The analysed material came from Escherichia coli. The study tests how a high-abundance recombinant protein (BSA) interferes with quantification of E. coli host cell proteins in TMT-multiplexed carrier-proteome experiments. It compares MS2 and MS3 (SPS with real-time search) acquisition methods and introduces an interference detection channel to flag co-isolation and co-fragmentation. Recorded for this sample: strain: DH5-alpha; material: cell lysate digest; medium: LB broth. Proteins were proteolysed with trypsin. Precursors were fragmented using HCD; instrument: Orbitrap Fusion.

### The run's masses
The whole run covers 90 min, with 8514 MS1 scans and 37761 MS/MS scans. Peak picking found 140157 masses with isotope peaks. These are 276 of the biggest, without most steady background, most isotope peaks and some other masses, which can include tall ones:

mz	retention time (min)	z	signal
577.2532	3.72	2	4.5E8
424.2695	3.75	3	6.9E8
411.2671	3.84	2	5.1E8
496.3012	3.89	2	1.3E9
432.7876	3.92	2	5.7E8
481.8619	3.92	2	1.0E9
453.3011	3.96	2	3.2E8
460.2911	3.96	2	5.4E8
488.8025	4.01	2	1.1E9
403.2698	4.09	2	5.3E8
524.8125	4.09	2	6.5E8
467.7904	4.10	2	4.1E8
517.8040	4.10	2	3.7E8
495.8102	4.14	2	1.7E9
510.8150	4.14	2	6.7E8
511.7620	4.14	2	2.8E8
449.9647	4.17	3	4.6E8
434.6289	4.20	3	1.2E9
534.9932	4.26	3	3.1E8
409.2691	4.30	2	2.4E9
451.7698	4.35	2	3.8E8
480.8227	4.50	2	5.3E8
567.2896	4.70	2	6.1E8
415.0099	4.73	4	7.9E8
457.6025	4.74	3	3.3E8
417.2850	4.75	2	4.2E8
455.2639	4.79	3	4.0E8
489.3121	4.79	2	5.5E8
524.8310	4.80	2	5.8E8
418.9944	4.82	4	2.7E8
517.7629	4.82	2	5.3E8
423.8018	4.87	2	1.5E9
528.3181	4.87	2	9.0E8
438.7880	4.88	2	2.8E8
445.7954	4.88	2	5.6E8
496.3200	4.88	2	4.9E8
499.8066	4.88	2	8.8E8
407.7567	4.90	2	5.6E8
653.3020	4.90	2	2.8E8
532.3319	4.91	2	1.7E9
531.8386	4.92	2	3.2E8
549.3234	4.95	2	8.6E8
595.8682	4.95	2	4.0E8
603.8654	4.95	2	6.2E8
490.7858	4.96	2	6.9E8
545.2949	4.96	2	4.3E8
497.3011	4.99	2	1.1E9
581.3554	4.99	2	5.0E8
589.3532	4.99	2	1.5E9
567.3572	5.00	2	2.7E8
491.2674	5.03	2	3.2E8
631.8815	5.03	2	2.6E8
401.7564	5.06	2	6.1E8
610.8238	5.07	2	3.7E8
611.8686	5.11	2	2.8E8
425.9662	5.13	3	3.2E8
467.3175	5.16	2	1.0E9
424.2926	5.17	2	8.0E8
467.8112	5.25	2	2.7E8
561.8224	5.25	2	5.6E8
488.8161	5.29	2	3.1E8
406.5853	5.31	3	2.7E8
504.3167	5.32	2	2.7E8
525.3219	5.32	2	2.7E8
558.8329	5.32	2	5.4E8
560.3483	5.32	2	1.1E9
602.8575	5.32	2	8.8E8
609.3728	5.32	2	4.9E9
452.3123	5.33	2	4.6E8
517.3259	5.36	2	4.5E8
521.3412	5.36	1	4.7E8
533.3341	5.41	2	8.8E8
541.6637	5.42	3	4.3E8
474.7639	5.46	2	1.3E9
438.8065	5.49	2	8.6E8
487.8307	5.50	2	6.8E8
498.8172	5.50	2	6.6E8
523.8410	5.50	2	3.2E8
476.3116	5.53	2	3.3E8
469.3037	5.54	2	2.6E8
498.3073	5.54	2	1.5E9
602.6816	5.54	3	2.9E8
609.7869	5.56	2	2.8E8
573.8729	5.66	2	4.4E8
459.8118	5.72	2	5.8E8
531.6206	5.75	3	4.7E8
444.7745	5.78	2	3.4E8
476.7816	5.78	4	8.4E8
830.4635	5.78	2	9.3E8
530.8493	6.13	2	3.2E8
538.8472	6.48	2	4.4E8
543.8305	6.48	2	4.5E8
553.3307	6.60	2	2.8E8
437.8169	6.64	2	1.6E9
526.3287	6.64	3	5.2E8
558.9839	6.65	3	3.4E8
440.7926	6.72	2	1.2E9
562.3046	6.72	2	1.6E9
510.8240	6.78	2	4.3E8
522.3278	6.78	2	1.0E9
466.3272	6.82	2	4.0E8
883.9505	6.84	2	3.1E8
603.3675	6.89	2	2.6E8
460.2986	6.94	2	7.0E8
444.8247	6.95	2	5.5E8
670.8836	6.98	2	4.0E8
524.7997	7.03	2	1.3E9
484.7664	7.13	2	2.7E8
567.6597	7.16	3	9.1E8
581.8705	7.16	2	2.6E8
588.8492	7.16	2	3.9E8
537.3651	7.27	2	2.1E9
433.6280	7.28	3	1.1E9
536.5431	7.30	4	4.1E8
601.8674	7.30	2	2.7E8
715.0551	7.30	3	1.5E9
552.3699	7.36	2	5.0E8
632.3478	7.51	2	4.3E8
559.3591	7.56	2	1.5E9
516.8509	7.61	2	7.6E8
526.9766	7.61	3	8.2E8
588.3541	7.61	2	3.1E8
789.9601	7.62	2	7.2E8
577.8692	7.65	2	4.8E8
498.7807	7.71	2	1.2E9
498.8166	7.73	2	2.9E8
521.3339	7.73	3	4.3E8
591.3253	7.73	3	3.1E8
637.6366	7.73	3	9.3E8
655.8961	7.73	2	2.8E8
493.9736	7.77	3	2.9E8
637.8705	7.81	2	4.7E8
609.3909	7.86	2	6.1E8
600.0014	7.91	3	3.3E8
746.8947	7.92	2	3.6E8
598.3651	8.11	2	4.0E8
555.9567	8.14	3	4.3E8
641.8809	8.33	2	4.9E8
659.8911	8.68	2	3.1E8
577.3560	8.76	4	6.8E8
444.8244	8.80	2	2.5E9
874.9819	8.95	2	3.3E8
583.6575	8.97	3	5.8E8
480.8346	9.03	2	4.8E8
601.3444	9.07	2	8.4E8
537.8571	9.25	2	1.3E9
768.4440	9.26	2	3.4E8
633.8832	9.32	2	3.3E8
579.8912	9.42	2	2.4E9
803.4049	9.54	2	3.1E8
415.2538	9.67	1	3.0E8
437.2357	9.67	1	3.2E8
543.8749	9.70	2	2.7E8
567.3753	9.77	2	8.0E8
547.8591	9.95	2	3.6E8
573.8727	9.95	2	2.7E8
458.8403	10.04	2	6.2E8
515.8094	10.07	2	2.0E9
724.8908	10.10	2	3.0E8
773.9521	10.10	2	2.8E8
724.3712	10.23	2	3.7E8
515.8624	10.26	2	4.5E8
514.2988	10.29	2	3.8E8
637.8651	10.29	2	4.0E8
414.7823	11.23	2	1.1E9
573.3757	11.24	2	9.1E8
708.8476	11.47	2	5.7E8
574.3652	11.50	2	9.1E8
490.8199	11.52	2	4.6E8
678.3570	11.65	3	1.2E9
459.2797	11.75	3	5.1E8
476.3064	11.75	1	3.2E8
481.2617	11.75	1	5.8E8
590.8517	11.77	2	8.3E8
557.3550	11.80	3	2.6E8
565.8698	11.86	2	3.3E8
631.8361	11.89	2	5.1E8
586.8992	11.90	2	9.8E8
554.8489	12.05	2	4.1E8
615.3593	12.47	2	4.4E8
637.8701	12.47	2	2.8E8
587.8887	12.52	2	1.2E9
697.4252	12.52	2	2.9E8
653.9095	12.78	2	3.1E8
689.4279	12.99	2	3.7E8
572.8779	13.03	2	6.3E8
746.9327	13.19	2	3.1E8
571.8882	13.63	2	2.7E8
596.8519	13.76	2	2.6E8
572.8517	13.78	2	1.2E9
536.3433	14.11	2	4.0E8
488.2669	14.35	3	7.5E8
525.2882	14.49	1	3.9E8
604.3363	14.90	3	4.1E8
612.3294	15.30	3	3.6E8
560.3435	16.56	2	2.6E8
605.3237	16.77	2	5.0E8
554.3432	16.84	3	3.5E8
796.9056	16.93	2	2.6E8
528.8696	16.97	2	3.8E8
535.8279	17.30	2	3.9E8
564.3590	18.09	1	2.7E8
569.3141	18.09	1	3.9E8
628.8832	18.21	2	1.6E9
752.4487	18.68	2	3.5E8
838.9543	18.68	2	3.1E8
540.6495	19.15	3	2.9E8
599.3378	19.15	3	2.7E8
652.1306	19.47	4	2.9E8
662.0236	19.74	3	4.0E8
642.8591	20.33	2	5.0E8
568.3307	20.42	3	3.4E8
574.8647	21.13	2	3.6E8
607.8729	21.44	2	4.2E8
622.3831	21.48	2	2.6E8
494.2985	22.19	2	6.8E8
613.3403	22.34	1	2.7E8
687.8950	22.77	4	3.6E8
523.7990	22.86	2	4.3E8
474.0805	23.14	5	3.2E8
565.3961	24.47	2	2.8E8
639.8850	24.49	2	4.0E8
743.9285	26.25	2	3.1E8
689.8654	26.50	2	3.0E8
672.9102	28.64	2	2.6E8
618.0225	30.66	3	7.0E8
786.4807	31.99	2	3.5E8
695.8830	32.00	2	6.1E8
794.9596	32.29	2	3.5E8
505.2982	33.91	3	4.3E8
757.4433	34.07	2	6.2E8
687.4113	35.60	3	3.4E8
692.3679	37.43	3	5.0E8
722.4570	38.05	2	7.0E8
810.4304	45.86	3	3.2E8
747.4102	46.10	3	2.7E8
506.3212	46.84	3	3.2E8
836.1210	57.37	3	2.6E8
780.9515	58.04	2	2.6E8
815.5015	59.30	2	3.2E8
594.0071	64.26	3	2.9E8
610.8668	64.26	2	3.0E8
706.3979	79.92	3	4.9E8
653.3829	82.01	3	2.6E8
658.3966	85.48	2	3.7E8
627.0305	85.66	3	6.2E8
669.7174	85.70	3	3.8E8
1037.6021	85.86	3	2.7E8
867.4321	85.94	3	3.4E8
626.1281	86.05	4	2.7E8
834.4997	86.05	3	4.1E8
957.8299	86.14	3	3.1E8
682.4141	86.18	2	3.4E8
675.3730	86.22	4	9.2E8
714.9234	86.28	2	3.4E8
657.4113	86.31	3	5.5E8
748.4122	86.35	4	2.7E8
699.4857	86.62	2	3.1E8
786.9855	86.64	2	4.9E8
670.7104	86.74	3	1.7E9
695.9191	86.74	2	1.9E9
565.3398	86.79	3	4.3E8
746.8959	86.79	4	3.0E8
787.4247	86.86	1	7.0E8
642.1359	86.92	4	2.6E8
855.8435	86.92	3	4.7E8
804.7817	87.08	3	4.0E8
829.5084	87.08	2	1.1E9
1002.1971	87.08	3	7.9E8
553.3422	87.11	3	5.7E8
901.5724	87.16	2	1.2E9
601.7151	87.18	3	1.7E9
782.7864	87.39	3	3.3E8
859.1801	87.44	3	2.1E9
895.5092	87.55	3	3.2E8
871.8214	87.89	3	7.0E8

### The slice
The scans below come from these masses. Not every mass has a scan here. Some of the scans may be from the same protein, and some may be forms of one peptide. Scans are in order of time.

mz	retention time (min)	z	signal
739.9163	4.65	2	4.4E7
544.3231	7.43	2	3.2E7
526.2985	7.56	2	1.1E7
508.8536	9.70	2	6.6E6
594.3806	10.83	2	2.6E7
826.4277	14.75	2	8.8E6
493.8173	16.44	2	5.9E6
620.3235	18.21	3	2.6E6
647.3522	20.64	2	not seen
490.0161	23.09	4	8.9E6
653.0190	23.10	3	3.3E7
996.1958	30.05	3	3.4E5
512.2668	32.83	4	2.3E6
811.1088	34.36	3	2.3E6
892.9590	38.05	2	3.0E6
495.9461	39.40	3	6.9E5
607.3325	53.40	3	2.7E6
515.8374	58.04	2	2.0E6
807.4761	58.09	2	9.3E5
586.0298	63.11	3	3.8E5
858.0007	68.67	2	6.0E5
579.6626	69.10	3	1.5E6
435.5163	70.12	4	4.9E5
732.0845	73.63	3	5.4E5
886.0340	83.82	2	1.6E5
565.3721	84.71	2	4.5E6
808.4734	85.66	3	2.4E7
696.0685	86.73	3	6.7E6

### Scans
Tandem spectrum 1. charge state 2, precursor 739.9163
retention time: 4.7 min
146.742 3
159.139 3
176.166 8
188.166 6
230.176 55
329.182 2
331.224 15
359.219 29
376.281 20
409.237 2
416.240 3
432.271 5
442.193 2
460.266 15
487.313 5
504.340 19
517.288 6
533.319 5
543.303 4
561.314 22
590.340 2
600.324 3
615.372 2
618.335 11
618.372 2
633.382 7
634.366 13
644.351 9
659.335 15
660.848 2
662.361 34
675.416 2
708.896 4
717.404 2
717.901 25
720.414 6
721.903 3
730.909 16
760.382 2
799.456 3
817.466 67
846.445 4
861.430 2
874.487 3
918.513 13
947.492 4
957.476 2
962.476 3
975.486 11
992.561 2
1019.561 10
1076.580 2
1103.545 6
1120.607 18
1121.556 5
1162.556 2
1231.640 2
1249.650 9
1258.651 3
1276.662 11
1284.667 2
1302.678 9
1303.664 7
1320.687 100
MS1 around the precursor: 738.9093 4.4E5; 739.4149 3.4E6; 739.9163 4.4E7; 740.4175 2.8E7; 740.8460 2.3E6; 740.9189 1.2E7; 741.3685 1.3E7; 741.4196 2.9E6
Annotated peaks: 331.22 a1, 359.22 b1, 376.28 y1, 409.24 y5++, 432.27 a2, 442.19 int(PSEQ), 460.27 b2, 487.31 y2-NH3, 504.34 y2, 533.32 a3, 543.30 b3-H2O, 561.31 b3, 615.37 y3-H2O, 633.38 y3, 634.37 a4, 644.35 b4-H2O, 662.36 b4, 720.41 y4, 730.91 precursor-H2O++, 799.46 y5-H2O, 817.47 y5, 846.45 b6, 918.51 y6, 947.49 a7, 957.48 b7-H2O, 975.49 b7, 1019.56 y7, 1103.55 b8, 1120.61 y8
Peptide call: (tmt)-ETTTPSEQK(tmt) 99%

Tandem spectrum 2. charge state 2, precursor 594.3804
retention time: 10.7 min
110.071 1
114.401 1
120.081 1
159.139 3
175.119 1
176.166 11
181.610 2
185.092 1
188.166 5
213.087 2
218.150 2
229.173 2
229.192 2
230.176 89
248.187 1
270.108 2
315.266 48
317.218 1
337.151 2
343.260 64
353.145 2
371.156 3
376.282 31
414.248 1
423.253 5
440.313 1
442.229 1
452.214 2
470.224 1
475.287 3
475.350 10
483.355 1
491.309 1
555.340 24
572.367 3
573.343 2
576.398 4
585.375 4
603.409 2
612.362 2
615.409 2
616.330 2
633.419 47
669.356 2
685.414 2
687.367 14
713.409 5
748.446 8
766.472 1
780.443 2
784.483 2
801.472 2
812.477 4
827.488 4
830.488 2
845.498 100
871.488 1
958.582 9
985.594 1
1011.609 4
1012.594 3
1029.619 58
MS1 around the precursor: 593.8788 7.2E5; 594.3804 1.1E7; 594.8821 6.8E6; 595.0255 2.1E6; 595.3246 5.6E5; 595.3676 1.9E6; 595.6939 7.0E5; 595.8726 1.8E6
Annotated peaks: 315.27 a1, 317.22 y4++, 343.26 b1, 376.28 y1, 414.25 y6-H2O++, 423.25 y6++, 440.31 b2, 475.35 y2, 555.34 b3, 576.40 y3, 585.38 precursor-H2O++, 612.36 b4, 615.41 y4-H2O, 633.42 y4, 685.41 a5, 713.41 b5, 748.45 y5, 784.48 a6, 812.48 b6, 827.49 y6-H2O, 845.50 y6
Peptide call: (tmt)-LPDGTVK(tmt) 98%

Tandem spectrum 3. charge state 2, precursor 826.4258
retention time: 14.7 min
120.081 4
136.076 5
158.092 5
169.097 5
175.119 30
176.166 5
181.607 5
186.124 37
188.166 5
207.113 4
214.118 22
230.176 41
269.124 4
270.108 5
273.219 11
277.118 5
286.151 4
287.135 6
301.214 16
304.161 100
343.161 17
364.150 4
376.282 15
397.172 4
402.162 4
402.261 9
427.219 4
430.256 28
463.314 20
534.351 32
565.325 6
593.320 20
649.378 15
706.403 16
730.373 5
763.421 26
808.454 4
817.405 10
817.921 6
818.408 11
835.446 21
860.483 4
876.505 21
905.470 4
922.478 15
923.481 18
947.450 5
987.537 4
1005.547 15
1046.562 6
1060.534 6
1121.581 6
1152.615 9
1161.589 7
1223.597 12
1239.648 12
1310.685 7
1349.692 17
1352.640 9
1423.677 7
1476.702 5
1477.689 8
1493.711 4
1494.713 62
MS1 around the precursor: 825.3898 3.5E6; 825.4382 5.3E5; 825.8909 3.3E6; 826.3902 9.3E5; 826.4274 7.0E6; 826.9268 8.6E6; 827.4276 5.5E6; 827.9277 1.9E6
Annotated peaks: 136.08 Imm-Y, 158.09 y1-NH3, 175.12 y1, 273.22 a1, 286.15 y2-H2O, 287.14 y2-NH3, 301.21 b1, 304.16 y2, 402.16 y3-NH3, 402.26 a2, 427.22 int(LESP), 430.26 b2, 565.33 a3, 593.32 b3, 706.40 b4, 730.37 y6, 817.41 y7, 817.92 precursor-NH3++, 818.41 y7 13C, 835.45 b5, 922.48 b6
Peptide call: (tmt)-AEYLESPTIDER 99%

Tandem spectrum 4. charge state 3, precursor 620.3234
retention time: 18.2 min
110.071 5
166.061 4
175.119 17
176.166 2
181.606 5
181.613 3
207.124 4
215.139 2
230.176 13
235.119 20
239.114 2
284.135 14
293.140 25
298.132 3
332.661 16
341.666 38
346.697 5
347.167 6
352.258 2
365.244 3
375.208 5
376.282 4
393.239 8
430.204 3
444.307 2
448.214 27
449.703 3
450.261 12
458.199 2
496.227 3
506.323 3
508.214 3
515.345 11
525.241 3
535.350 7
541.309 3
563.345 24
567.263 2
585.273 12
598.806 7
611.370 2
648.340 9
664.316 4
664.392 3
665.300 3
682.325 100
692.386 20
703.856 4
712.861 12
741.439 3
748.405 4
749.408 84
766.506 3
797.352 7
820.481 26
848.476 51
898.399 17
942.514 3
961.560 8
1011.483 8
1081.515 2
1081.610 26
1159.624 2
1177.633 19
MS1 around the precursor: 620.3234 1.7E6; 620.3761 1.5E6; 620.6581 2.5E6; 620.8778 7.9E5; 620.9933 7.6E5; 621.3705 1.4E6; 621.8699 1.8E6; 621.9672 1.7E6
Annotated peaks: 110.07 Imm-H, 175.12 y1, 207.12 int(PH-CO), 215.14 int(IT), 235.12 int(PH), 239.11 int(HT), 284.14 y5-H2O++, 293.14 y5++, 332.66 y6-H2O++, 341.67 y6++, 347.17 y3, 430.20 y4-H2O, 448.21 y4, 449.70 y8++, 508.21 int(PHTGD), 567.26 y5-H2O, 585.27 y5, 664.32 y6-H2O, 665.30 y6-NH3, 682.33 y6, 692.39 b4, 749.41 b5, 797.35 y7, 820.48 a6, 848.48 b6, 898.40 y8, 961.56 b7, 1011.48 y9, 1159.62 b9-H2O, 1177.63 b9
Peptide call: (tmt)-YGLEGVITDPHTGDR 99%

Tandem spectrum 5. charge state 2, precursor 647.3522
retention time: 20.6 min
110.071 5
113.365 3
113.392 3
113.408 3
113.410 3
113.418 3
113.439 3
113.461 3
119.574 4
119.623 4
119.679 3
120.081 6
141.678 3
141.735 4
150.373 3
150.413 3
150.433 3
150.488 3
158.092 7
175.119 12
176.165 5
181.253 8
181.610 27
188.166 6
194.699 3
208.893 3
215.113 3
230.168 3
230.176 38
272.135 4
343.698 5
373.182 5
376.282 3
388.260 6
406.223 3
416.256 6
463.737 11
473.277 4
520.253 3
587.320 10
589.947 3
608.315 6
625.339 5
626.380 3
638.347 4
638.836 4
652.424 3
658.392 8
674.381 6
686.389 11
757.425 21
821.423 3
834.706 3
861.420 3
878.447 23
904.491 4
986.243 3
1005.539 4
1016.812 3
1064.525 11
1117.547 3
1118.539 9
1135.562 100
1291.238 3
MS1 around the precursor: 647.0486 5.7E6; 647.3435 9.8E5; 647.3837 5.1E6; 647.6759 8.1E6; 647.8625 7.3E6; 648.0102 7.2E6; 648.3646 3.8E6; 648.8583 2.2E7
Annotated peaks: 120.08 Imm-F, 158.09 y1-NH3, 175.12 y1, 215.11 y2-NH3, 272.14 y3-NH3, 373.18 y4-NH3, 388.26 a1, 416.26 b1, 473.28 b2, 520.25 y5-NH3, 587.32 b3, 608.32 y6, 638.35 precursor-H2O++, 638.84 precursor-NH3++, 658.39 a4, 686.39 b4, 757.43 b5, 821.42 y8, 861.42 y9-NH3, 878.45 y9, 904.49 b6, 1005.54 b7
Peptide call: (tmt)-WGNVAFTGGR 99%

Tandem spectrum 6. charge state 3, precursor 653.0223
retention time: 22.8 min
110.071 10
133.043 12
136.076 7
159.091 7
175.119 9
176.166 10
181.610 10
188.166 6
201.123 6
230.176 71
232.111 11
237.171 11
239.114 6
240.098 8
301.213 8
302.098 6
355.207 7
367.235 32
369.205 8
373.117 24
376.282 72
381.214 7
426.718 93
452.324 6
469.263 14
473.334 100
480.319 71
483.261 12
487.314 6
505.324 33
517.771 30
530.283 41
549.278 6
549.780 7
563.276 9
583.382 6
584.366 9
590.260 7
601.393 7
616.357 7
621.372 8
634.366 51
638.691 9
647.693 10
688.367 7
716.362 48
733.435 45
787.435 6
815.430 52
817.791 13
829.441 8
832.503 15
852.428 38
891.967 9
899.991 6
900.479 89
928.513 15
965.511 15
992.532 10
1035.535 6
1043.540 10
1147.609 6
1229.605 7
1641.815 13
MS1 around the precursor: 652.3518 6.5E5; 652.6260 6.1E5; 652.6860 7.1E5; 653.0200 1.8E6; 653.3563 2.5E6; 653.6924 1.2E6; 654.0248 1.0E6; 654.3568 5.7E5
Annotated peaks: 110.07 Imm-H, 133.04 Imm-C(cam), 367.24 b1, 369.21 b4++, 373.12 int(PC(cam)D), 376.28 y1, 426.72 b5++, 452.32 a2, 480.32 b2, 483.26 b6++, 487.31 y2-H2O, 505.32 y2, 563.28 b7++, 616.36 y3-H2O, 634.37 y3, 733.44 y4, 832.50 y5, 852.43 b5, 965.51 b6, 992.53 y6
Peptide call: (tmt)-HLPC(cam)DIC(cam)VVEEK(tmt) 99%

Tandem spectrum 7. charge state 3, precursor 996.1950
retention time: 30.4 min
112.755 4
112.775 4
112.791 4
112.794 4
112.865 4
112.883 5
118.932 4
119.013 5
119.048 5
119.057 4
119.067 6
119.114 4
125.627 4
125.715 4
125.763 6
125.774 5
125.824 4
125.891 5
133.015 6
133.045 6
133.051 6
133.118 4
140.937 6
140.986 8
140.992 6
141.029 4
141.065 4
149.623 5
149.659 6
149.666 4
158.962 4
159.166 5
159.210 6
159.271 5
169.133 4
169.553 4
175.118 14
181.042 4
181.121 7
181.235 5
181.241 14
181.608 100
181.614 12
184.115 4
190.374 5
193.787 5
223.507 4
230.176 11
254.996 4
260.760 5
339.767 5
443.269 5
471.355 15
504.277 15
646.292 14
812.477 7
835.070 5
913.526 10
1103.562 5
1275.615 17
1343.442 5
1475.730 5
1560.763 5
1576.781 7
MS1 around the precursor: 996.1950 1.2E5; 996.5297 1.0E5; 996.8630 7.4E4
Annotated peaks: none
Peptide call: no reliable match

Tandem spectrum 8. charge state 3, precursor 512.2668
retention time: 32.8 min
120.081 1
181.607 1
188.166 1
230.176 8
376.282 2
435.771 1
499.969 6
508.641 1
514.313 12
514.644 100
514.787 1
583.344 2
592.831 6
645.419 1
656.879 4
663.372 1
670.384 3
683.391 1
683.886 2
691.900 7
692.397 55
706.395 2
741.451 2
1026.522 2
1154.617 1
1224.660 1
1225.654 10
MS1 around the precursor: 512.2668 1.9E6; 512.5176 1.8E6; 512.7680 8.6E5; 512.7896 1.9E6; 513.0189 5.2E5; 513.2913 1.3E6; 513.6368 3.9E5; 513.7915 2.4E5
Annotated peaks: none
Peptide call: unidentified

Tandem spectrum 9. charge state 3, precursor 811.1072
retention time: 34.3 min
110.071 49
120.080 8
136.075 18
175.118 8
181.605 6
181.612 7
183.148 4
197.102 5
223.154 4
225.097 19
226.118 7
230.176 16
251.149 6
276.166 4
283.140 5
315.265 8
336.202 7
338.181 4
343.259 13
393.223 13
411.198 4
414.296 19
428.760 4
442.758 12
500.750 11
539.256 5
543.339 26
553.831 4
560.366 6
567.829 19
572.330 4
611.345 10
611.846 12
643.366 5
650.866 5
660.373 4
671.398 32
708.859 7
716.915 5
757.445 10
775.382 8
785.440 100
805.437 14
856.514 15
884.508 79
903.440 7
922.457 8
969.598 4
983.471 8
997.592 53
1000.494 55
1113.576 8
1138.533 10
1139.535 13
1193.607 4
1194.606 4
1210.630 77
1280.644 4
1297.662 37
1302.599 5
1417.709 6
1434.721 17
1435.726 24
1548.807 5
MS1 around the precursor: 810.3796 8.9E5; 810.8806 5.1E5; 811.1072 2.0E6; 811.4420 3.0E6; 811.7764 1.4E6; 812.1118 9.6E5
Annotated peaks: 110.07 Imm-H, 175.12 y1, 197.10 int(HS-CO), 223.15 int(IH-CO), 225.10 int(HS), 226.12 int(PQ), 251.15 int(IH), 276.17 y2, 283.14 int(PQG), 315.27 a1, 338.18 int(IHS), 343.26 b1, 411.20 int(PQGQ), 414.30 b2, 500.75 y8++, 539.26 int(PQGQQ), 543.34 b3, 567.83 b8++, 611.35 b9++, 611.85 b9++ 13C, 650.87 b10-H2O++, 671.40 b4, 708.86 y12-H2O++, 775.38 y6, 785.44 b5, 805.44 precursor-NH3+++, 856.51 a6, 884.51 b6, 903.44 y7, 983.47 y8-NH3, 997.59 b7, 1000.49 y8, 1113.58 y9, 1193.61 y10-NH3, 1194.61 y10-NH3 13C, 1210.63 y10, 1280.64 y11-NH3, 1297.66 y11, 1417.71 y12-NH3, 1434.72 y12, 1435.73 y12 13C
Peptide call: (tmt)-IAEQNVIHSPLPQGQQWTR 99%

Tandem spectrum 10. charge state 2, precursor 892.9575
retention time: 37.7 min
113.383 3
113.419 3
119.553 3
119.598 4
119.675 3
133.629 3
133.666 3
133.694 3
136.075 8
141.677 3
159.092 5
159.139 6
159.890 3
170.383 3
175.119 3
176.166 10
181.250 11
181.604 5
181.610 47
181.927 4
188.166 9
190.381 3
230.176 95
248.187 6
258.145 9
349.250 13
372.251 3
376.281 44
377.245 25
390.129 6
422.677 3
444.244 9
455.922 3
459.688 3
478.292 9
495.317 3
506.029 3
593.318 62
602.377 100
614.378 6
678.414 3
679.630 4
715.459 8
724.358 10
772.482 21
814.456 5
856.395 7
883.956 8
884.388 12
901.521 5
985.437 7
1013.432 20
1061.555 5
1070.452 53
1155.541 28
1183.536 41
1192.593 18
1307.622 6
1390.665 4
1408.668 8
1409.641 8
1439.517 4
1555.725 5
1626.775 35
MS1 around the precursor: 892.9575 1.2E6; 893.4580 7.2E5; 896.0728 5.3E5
Annotated peaks: 349.25 a1, 376.28 y1, 377.25 b1, 478.29 b2, 593.32 b3, 602.38 y3, 715.46 y4, 724.36 b4, 772.48 y5, 856.40 a5, 883.96 precursor-H2O++, 884.39 b5, 901.52 y6, 985.44 a6, 1013.43 b6, 1061.56 y7, 1070.45 b7, 1155.54 a8, 1183.54 b8, 1192.59 y8, 1307.62 y9, 1390.67 y10-H2O, 1408.67 y10, 1409.64 b10
Peptide call: (tmt)-FTDMC(cam)EGLPEK(tmt) 99%

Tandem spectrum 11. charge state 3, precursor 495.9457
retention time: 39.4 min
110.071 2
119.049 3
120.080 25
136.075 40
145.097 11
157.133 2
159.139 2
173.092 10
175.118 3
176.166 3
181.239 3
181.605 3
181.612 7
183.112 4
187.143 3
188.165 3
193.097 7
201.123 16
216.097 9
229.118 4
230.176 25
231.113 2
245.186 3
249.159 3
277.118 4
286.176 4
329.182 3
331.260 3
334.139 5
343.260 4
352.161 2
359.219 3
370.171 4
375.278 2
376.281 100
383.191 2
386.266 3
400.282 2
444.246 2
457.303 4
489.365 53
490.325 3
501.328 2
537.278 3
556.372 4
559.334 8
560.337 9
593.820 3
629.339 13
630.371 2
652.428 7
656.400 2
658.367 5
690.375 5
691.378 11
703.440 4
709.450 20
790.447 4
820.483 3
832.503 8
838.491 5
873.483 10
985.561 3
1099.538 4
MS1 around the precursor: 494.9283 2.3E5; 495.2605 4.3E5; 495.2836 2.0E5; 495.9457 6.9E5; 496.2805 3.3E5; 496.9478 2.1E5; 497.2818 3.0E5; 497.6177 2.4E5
Annotated peaks: 120.08 Imm-F, 136.08 Imm-Y, 145.10 a2, 173.09 b2, 183.11 int(IS-H2O), 201.12 int(IS), 216.10 int(SQ), 245.19 y2++, 277.12 int(FE), 286.18 b3, 329.18 int(ISQ), 334.14 int(FEG), 376.28 y1, 489.37 y2, 652.43 y3, 709.45 y4, 820.48 y5-H2O, 838.49 y5, 985.56 y6
Peptide call: TAISQFEGYIK(tmt) 99%

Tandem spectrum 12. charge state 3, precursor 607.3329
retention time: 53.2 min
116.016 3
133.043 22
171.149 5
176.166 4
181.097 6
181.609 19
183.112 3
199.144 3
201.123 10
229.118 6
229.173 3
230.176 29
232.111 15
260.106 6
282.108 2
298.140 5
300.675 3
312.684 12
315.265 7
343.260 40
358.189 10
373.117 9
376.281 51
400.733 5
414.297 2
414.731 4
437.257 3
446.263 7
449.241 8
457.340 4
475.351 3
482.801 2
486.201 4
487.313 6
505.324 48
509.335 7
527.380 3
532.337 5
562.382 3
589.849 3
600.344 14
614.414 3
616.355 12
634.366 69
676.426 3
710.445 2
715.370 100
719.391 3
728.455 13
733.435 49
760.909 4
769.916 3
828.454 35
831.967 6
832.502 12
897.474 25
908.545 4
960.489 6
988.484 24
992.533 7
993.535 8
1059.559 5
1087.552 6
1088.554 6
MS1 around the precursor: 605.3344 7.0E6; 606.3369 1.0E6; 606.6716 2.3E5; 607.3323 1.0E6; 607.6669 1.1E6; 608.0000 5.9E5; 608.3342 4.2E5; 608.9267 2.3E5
Compared with scan 6, the neutral mass is about 137.07 Da lighter. Shared peaks include scan 6's y1, y2, y3, y4, y5 and y6. Moved by the same mass: scan 6's b2 to 343.26 (b1 here), b5 to 715.37 (b4 here), b6 to 828.45 (b5 here).
Annotated peaks: 133.04 Imm-C(cam), 171.15 int(VV-CO), 199.14 int(VV), 201.12 int(DI-CO), 229.12 int(DI), 232.11 int(C(cam)V-CO), 260.11 int(C(cam)V), 315.27 a1, 343.26 b1, 373.12 int(PC(cam)D), 376.28 y1, 487.31 y2-H2O, 505.32 y2, 600.34 b3, 616.36 y3-H2O, 634.37 y3, 715.37 b4, 733.44 y4, 828.45 b5, 832.50 y5, 960.49 a6, 988.48 b6, 992.53 y6, 993.54 y6 13C, 1059.56 a7, 1087.55 b7, 1088.55 b7 13C
Peptide call: (tmt)-LPC(cam)DIC(cam)VVEEK(tmt) 99%

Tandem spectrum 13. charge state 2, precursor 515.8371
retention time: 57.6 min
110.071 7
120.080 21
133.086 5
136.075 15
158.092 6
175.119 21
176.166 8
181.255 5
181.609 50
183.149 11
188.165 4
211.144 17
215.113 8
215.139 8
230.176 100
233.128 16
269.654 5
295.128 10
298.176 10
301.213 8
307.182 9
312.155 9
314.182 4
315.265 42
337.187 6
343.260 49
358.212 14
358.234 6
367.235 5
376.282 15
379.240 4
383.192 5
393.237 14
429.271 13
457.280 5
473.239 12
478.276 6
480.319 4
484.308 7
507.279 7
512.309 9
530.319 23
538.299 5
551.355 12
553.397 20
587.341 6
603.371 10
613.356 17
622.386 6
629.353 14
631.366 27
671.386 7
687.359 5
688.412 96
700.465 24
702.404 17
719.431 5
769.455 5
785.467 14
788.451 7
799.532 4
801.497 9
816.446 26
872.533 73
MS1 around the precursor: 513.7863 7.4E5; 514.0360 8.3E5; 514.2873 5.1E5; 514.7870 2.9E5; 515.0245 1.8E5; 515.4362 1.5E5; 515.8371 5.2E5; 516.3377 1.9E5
Annotated peaks: 120.08 Imm-F, 158.09 y1-NH3, 175.12 y1, 215.11 y2-NH3, 314.18 y3-NH3, 315.27 a1, 343.26 b1, 358.21 int(PLF), 457.28 int(PLFV), 478.28 y4, 553.40 b3, 671.39 y6-NH3, 688.41 y6, 700.47 b4, 799.53 b5
Peptide call: (tmt)-IPLFVGR 90%

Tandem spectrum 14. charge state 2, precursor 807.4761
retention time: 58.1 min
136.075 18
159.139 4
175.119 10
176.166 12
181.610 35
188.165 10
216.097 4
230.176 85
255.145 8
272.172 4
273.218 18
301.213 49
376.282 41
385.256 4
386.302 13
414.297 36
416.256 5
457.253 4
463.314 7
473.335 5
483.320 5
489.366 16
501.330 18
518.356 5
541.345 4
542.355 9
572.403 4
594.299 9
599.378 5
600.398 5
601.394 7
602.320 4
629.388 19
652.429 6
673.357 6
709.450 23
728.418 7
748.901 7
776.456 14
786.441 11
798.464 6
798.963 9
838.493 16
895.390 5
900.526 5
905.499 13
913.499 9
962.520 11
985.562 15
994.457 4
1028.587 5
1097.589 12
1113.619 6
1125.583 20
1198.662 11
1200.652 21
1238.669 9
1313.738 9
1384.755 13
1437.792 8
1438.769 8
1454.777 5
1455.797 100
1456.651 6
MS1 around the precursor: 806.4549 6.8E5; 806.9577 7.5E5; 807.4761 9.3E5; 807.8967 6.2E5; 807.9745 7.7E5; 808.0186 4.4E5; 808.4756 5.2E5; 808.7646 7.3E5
Compared with scan 11, the neutral mass is about 128.12 Da heavier. Shared peaks include that scan's y1, y2, y3, y4, y5 and y6. Shifted by that mass: scan 11's b2 to 301.21 (b1 here), b3 to 414.30 (b2 here).
Annotated peaks: 136.08 Imm-Y, 216.10 int(SQ), 273.22 a1, 301.21 b1, 376.28 y1, 386.30 a2, 414.30 b2, 473.34 a3, 483.32 b3-H2O, 489.37 y2, 501.33 b3, 601.39 a4, 629.39 b4, 652.43 y3, 709.45 y4, 776.46 b5, 798.46 precursor-H2O++, 798.96 precursor-NH3++, 838.49 y5, 905.50 b6, 962.52 b7, 985.56 y6, 1097.59 a8, 1113.62 y7, 1125.58 b8, 1200.65 y8, 1238.67 b9, 1313.74 y9
Peptide call: (tmt)-AISQFEGYIK(tmt) 99%

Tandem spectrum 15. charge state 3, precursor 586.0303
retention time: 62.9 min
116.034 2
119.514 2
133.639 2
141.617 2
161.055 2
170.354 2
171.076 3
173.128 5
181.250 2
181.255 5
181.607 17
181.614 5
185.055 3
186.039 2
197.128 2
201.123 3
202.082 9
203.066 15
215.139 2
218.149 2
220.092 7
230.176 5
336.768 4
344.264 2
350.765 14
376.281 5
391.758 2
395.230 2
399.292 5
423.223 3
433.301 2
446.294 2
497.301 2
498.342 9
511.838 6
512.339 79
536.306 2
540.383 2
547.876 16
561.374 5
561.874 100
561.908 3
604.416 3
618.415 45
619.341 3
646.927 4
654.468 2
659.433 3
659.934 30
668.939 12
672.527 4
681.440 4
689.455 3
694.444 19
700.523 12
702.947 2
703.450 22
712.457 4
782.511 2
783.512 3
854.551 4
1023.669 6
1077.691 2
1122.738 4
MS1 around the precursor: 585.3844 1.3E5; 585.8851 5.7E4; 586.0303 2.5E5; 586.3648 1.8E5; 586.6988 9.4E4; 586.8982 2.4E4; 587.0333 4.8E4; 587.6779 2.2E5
Annotated peaks: 202.08 y2-H2O, 203.07 y2-NH3, 220.09 y2, 350.77 b2++, 399.29 b3++, 512.34 b5++, 561.87 b6++, 618.42 b7++, 659.93 b8-H2O++, 668.94 b8++, 672.53 a2, 700.52 b2, 703.45 b9-H2O++, 712.46 b9++, 1023.67 b5, 1122.74 b6
Peptide call: (tmt)-K(tmt)IPPEVLTSLNS 99%

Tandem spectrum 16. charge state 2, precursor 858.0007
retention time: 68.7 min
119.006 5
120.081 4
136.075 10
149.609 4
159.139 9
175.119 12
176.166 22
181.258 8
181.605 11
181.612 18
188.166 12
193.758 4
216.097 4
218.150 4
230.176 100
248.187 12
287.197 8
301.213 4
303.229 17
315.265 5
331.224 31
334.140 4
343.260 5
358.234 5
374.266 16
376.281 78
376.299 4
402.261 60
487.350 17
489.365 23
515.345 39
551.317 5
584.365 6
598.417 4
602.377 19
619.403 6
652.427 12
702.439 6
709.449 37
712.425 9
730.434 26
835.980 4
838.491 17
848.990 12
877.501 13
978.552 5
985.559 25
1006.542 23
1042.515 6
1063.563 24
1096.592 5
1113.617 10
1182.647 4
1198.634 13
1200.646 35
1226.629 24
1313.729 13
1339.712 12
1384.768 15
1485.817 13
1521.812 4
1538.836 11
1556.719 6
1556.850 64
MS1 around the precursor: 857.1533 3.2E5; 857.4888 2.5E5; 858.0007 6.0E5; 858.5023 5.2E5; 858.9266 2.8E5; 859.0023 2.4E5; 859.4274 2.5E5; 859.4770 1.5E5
Compared with scan 11, the neutral mass is about 229.17 Da heavier. Recurring here: that scan's y1, y2, y3, y4, y5 and y6. Shifted by that mass: scan 11's b2 to 402.26, b3 to 515.35.
Annotated peaks: 120.08 Imm-F, 136.08 Imm-Y, 216.10 int(SQ), 303.23 a1, 331.22 b1, 334.14 int(FEG), 374.27 a2, 376.28 y1, 402.26 b2, 487.35 a3, 489.37 y2, 515.35 b3, 584.37 b4-H2O, 602.38 b4, 652.43 y3, 702.44 a5, 709.45 y4, 712.43 b5-H2O, 730.43 b5, 838.49 y5, 848.99 precursor-H2O++, 877.50 b6, 978.55 a7, 985.56 y6, 1006.54 b7, 1063.56 b8, 1096.59 y7-NH3, 1113.62 y7, 1182.65 y8-H2O, 1198.63 a9, 1200.65 y8, 1226.63 b9, 1313.73 y9, 1339.71 b10, 1384.77 y10
Peptide call: (tmt)-TAISQFEGYIK(tmt) 99%

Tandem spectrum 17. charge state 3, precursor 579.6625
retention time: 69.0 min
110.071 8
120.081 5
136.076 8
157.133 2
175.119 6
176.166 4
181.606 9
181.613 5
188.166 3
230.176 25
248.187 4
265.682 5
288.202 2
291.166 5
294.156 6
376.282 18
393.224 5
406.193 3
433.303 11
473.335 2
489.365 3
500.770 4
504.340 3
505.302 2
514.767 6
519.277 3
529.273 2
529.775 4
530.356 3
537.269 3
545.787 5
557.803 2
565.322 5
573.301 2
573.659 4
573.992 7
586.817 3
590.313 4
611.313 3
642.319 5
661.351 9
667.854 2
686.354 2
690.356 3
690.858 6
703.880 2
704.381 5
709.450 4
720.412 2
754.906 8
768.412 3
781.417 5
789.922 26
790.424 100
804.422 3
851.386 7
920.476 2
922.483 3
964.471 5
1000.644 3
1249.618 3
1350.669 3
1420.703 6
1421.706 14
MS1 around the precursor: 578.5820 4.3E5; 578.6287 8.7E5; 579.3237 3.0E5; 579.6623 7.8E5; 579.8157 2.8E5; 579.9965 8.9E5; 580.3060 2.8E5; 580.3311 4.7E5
Annotated peaks: none
Peptide call: unknown

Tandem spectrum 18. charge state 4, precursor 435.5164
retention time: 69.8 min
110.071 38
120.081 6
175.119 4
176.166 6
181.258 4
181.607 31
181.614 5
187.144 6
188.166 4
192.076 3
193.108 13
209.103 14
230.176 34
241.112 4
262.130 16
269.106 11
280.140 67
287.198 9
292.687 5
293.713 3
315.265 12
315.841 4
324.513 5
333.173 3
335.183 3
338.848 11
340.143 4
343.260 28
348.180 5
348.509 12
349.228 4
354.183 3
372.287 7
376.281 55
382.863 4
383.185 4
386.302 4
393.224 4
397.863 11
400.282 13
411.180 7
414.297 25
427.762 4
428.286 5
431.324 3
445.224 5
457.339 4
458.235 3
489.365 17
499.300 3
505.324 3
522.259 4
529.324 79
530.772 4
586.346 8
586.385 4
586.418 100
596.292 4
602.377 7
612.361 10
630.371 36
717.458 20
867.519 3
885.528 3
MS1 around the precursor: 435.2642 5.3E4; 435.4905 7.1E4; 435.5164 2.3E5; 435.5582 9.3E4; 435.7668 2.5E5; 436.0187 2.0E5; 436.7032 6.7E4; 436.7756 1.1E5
Annotated peaks: 110.07 Imm-H, 293.71 y3++, 315.27 a1, 343.26 b1, 376.28 y1, 386.30 a2, 414.30 b2, 427.76 y5++, 489.37 y2, 529.32 b3, 586.42 y3, 602.38 a4, 612.36 b4-H2O, 630.37 b4, 717.46 y4, 867.52 b7-H2O, 885.53 b7
Peptide call: (tmt)-LADTIAAHMPLK(tmt) 99%

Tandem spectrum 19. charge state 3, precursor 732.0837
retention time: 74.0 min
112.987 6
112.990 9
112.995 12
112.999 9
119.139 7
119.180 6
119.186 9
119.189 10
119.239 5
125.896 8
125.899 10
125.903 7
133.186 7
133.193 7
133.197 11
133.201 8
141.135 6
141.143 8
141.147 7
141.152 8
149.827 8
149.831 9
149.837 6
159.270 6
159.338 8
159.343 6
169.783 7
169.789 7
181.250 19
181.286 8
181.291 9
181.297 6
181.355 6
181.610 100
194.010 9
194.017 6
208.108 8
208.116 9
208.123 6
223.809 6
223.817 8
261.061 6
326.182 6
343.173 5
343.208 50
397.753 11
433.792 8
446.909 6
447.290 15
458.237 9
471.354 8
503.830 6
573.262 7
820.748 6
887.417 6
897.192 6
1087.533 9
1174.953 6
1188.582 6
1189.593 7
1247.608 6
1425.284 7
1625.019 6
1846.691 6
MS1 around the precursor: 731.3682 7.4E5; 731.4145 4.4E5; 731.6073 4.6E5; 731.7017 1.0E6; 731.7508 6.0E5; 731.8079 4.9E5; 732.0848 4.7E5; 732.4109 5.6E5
Annotated peaks: 326.18 y3-NH3, 343.21 y3, 397.75 b5++, 447.29 b6++, 458.24 y4, 471.35 b2, 503.83 b7++, 573.26 y5, 887.42 y8, 1087.53 y10, 1188.58 y11, 1189.59 y11 13C
Peptide call: K(tmt)IPPEVLTSLNSIDDPAR 60%; or (tmt)-KIPPEVLTSLNSIDDPAR 35%
Localization is not certain.

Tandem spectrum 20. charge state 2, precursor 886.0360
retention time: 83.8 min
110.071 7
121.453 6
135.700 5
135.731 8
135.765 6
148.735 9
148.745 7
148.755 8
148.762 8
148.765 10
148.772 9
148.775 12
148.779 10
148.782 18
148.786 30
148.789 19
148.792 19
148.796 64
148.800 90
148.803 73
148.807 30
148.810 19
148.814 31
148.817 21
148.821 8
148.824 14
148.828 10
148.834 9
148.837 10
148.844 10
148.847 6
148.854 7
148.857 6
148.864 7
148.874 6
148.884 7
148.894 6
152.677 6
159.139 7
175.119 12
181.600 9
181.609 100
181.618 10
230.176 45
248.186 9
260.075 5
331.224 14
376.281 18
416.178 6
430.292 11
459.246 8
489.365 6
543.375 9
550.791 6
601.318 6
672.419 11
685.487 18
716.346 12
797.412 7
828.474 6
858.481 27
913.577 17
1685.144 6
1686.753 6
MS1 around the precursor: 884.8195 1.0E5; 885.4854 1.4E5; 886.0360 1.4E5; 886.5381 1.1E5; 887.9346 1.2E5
Annotated peaks: 331.22 b1, 376.28 y1, 430.29 b2, 489.37 y2, 543.38 b3, 672.42 b4, 685.49 y4, 858.48 b6, 913.58 y6
Peptide call: (tmt)-TVLEADPMPVIK(tmt) 90%

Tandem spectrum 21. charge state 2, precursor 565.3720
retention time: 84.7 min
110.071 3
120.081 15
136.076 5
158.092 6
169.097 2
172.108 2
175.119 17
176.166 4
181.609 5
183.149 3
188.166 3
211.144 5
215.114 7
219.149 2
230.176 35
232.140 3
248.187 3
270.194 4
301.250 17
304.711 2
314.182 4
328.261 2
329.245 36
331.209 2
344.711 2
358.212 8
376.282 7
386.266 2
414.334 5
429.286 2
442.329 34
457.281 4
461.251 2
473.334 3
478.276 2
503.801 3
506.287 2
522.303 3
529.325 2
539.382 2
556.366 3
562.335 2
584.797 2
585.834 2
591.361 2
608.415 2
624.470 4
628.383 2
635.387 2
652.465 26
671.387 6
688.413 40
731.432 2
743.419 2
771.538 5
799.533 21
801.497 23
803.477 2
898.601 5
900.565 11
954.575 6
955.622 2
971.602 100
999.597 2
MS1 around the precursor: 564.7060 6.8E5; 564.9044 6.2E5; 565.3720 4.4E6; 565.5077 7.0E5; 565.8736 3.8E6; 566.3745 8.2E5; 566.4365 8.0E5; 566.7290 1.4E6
Against scan 13, this peptide measures about 99.07 Da heavier. Recurring here: scan 13's y1, y4 and y6. Shifted by that mass: scan 13's b1 to 442.33 (b2 here), b3 to 652.47 (b4 here), b4 to 799.53 (b5 here), b5 to 898.60 (b6 here).
Annotated peaks: 120.08 Imm-F, 158.09 y1-NH3, 175.12 y1, 183.15 int(IP-CO), 211.14 int(IP), 215.11 y2-NH3, 232.14 y2, 314.18 y3-NH3, 331.21 y3, 344.71 y6++, 358.21 int(PLF), 414.33 a2, 442.33 b2, 457.28 int(PLFV), 461.25 y4-NH3, 478.28 y4, 539.38 b3, 556.37 precursor-H2O++, 591.36 y5, 652.47 b4, 671.39 y6-NH3, 688.41 y6, 771.54 a5, 799.53 b5, 801.50 y7, 898.60 b6, 955.62 b7
Peptide call: (tmt)-VIPLFVGR 99%

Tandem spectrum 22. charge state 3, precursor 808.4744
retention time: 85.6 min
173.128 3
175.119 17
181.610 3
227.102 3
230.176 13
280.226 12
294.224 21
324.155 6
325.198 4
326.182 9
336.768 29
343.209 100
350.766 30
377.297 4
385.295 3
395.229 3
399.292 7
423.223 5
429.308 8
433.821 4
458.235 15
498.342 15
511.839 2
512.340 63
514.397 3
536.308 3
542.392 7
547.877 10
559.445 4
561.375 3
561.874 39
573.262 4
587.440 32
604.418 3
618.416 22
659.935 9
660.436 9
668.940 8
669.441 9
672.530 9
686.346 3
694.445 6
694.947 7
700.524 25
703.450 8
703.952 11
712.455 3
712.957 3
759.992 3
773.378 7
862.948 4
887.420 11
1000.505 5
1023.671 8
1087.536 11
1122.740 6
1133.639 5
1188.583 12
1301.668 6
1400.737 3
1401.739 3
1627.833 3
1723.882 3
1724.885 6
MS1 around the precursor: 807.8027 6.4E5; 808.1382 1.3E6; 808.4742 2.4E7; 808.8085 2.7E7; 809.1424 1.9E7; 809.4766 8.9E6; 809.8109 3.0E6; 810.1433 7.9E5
Compared with scan 15, the neutral mass is about 667.33 Da heavier. The peaks in common include that scan's b7++, b8++ and b9++. Shifted by that mass: scan 15's y2 to 887.42 (y8 here).
Annotated peaks: 175.12 y1, 227.10 int(PE), 324.16 int(PPE), 325.20 y3-H2O, 326.18 y3-NH3, 343.21 y3, 423.22 int(PPEV), 458.24 y4, 536.31 int(PPEVL), 573.26 y5, 618.42 b7++, 659.94 b8-H2O++, 660.44 b8-H2O++ 13C, 668.94 b8++, 669.44 b8++ 13C, 686.35 y6, 703.45 b9-H2O++, 703.95 b9-H2O++ 13C, 712.46 b9++, 712.96 b9++ 13C, 759.99 b10-H2O++, 773.38 y7, 887.42 y8, 1000.51 y9, 1087.54 y10, 1188.58 y11, 1301.67 y12, 1400.74 y13, 1401.74 y13 13C, 1723.88 y16
Peptide call: (tmt)-K(tmt)IPPEVLTSLNSIDDPAR 99%

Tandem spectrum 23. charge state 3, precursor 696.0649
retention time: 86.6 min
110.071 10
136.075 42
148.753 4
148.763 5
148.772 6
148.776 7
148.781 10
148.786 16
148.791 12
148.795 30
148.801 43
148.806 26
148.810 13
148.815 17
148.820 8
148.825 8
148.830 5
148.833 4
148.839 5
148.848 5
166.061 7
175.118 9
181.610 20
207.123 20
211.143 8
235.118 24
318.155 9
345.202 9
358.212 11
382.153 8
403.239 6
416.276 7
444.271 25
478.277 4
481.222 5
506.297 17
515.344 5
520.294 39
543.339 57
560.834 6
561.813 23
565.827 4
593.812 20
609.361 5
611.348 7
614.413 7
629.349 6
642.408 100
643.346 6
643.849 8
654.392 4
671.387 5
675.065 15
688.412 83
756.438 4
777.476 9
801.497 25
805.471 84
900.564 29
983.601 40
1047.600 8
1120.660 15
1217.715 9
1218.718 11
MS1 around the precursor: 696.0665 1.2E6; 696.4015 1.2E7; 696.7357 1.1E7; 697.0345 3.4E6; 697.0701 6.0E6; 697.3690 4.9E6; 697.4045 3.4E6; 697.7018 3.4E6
Relative to scan 21, the neutral mass is about 956.44 Da heavier. The peaks in common include that scan's y1, y4, y6 and y7.
Annotated peaks: 110.07 Imm-H, 136.08 Imm-Y, 175.12 y1, 207.12 int(PH-CO), 211.14 int(IP), 235.12 int(PH), 345.20 b1, 358.21 int(PLF), 382.15 int(PHM(ox)), 416.28 a2, 444.27 b2, 478.28 y4, 481.22 int(PHM(ox)V), 515.34 a3, 520.29 b7++, 543.34 b3, 593.81 b8++, 614.41 a4, 642.41 b4, 643.35 b9++, 643.85 b9++ 13C, 671.39 y6-NH3, 688.41 y6, 777.48 a5, 801.50 y7, 805.47 b5, 900.56 y8, 983.60 y9-CH4SO, 1047.60 y9, 1120.66 y10-CH4SO, 1217.72 y11-CH4SO, 1218.72 y11-CH4SO 13C
Peptide call: (tmt)-DVVVYPHM(ox)VIPLFVGR 99%

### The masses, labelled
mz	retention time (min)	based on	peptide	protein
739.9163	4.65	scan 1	(tmt)-ETTTPSEQK(tmt)	glpF
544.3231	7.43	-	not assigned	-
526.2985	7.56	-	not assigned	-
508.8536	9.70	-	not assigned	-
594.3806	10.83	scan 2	(tmt)-LPDGTVK(tmt)	lon
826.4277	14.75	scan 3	(tmt)-AEYLESPTIDER	lon
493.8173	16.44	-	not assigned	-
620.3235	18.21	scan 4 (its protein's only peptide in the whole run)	(tmt)-YGLEGVITDPHTGDR	ybdK (rests on one peptide)
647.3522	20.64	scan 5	(tmt)-WGNVAFTGGR	glpF
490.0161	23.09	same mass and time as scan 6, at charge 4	(tmt)-HLPC(cam)DIC(cam)VVEEK(tmt)	glpF
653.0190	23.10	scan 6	(tmt)-HLPC(cam)DIC(cam)VVEEK(tmt)	glpF
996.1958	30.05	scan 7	not assigned	-
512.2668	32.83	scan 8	not assigned	-
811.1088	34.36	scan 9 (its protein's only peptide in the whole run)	(tmt)-IAEQNVIHSPLPQGQQWTR	gss (rests on one peptide)
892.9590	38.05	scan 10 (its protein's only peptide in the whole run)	(tmt)-FTDMC(cam)EGLPEK(tmt)	lacA (rests on one peptide)
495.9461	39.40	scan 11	TAISQFEGYIK(tmt)	lon
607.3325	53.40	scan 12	(tmt)-LPC(cam)DIC(cam)VVEEK(tmt)	glpF
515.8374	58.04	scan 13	(tmt)-IPLFVGR	lon
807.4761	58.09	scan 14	(tmt)-AISQFEGYIK(tmt)	lon
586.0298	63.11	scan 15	(tmt)-K(tmt)IPPEVLTSLNS	lon
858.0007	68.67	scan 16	(tmt)-TAISQFEGYIK(tmt)	lon
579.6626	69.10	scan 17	not assigned	-
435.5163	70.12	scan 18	(tmt)-LADTIAAHMPLK(tmt)	lon
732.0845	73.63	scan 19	K(tmt)IPPEVLTSLNSIDDPAR (site uncertain)	lon
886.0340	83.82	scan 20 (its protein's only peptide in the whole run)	(tmt)-TVLEADPMPVIK(tmt)	ybhA (rests on one peptide)
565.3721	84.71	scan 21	(tmt)-VIPLFVGR	lon
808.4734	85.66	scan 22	(tmt)-K(tmt)IPPEVLTSLNSIDDPAR	lon
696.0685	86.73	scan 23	(tmt)-DVVVYPHM(ox)VIPLFVGR	lon

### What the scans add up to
- Scans 1, 5, 6 and 12: 4 peptides of Glycerol uptake facilitator protein (glpF, P0AER2). These scans cover residues 219-228 and 258-278 of its 281 residues.
- Scans 2, 3, 11, 13, 14, 15, 16, 18, 19, 21, 22 and 23: 10 peptides of Lon protease (lon, P0A9M0). These scans cover residues 18-33, 83-89, 114-125, 133-143 and 147-176 of its 784 residues.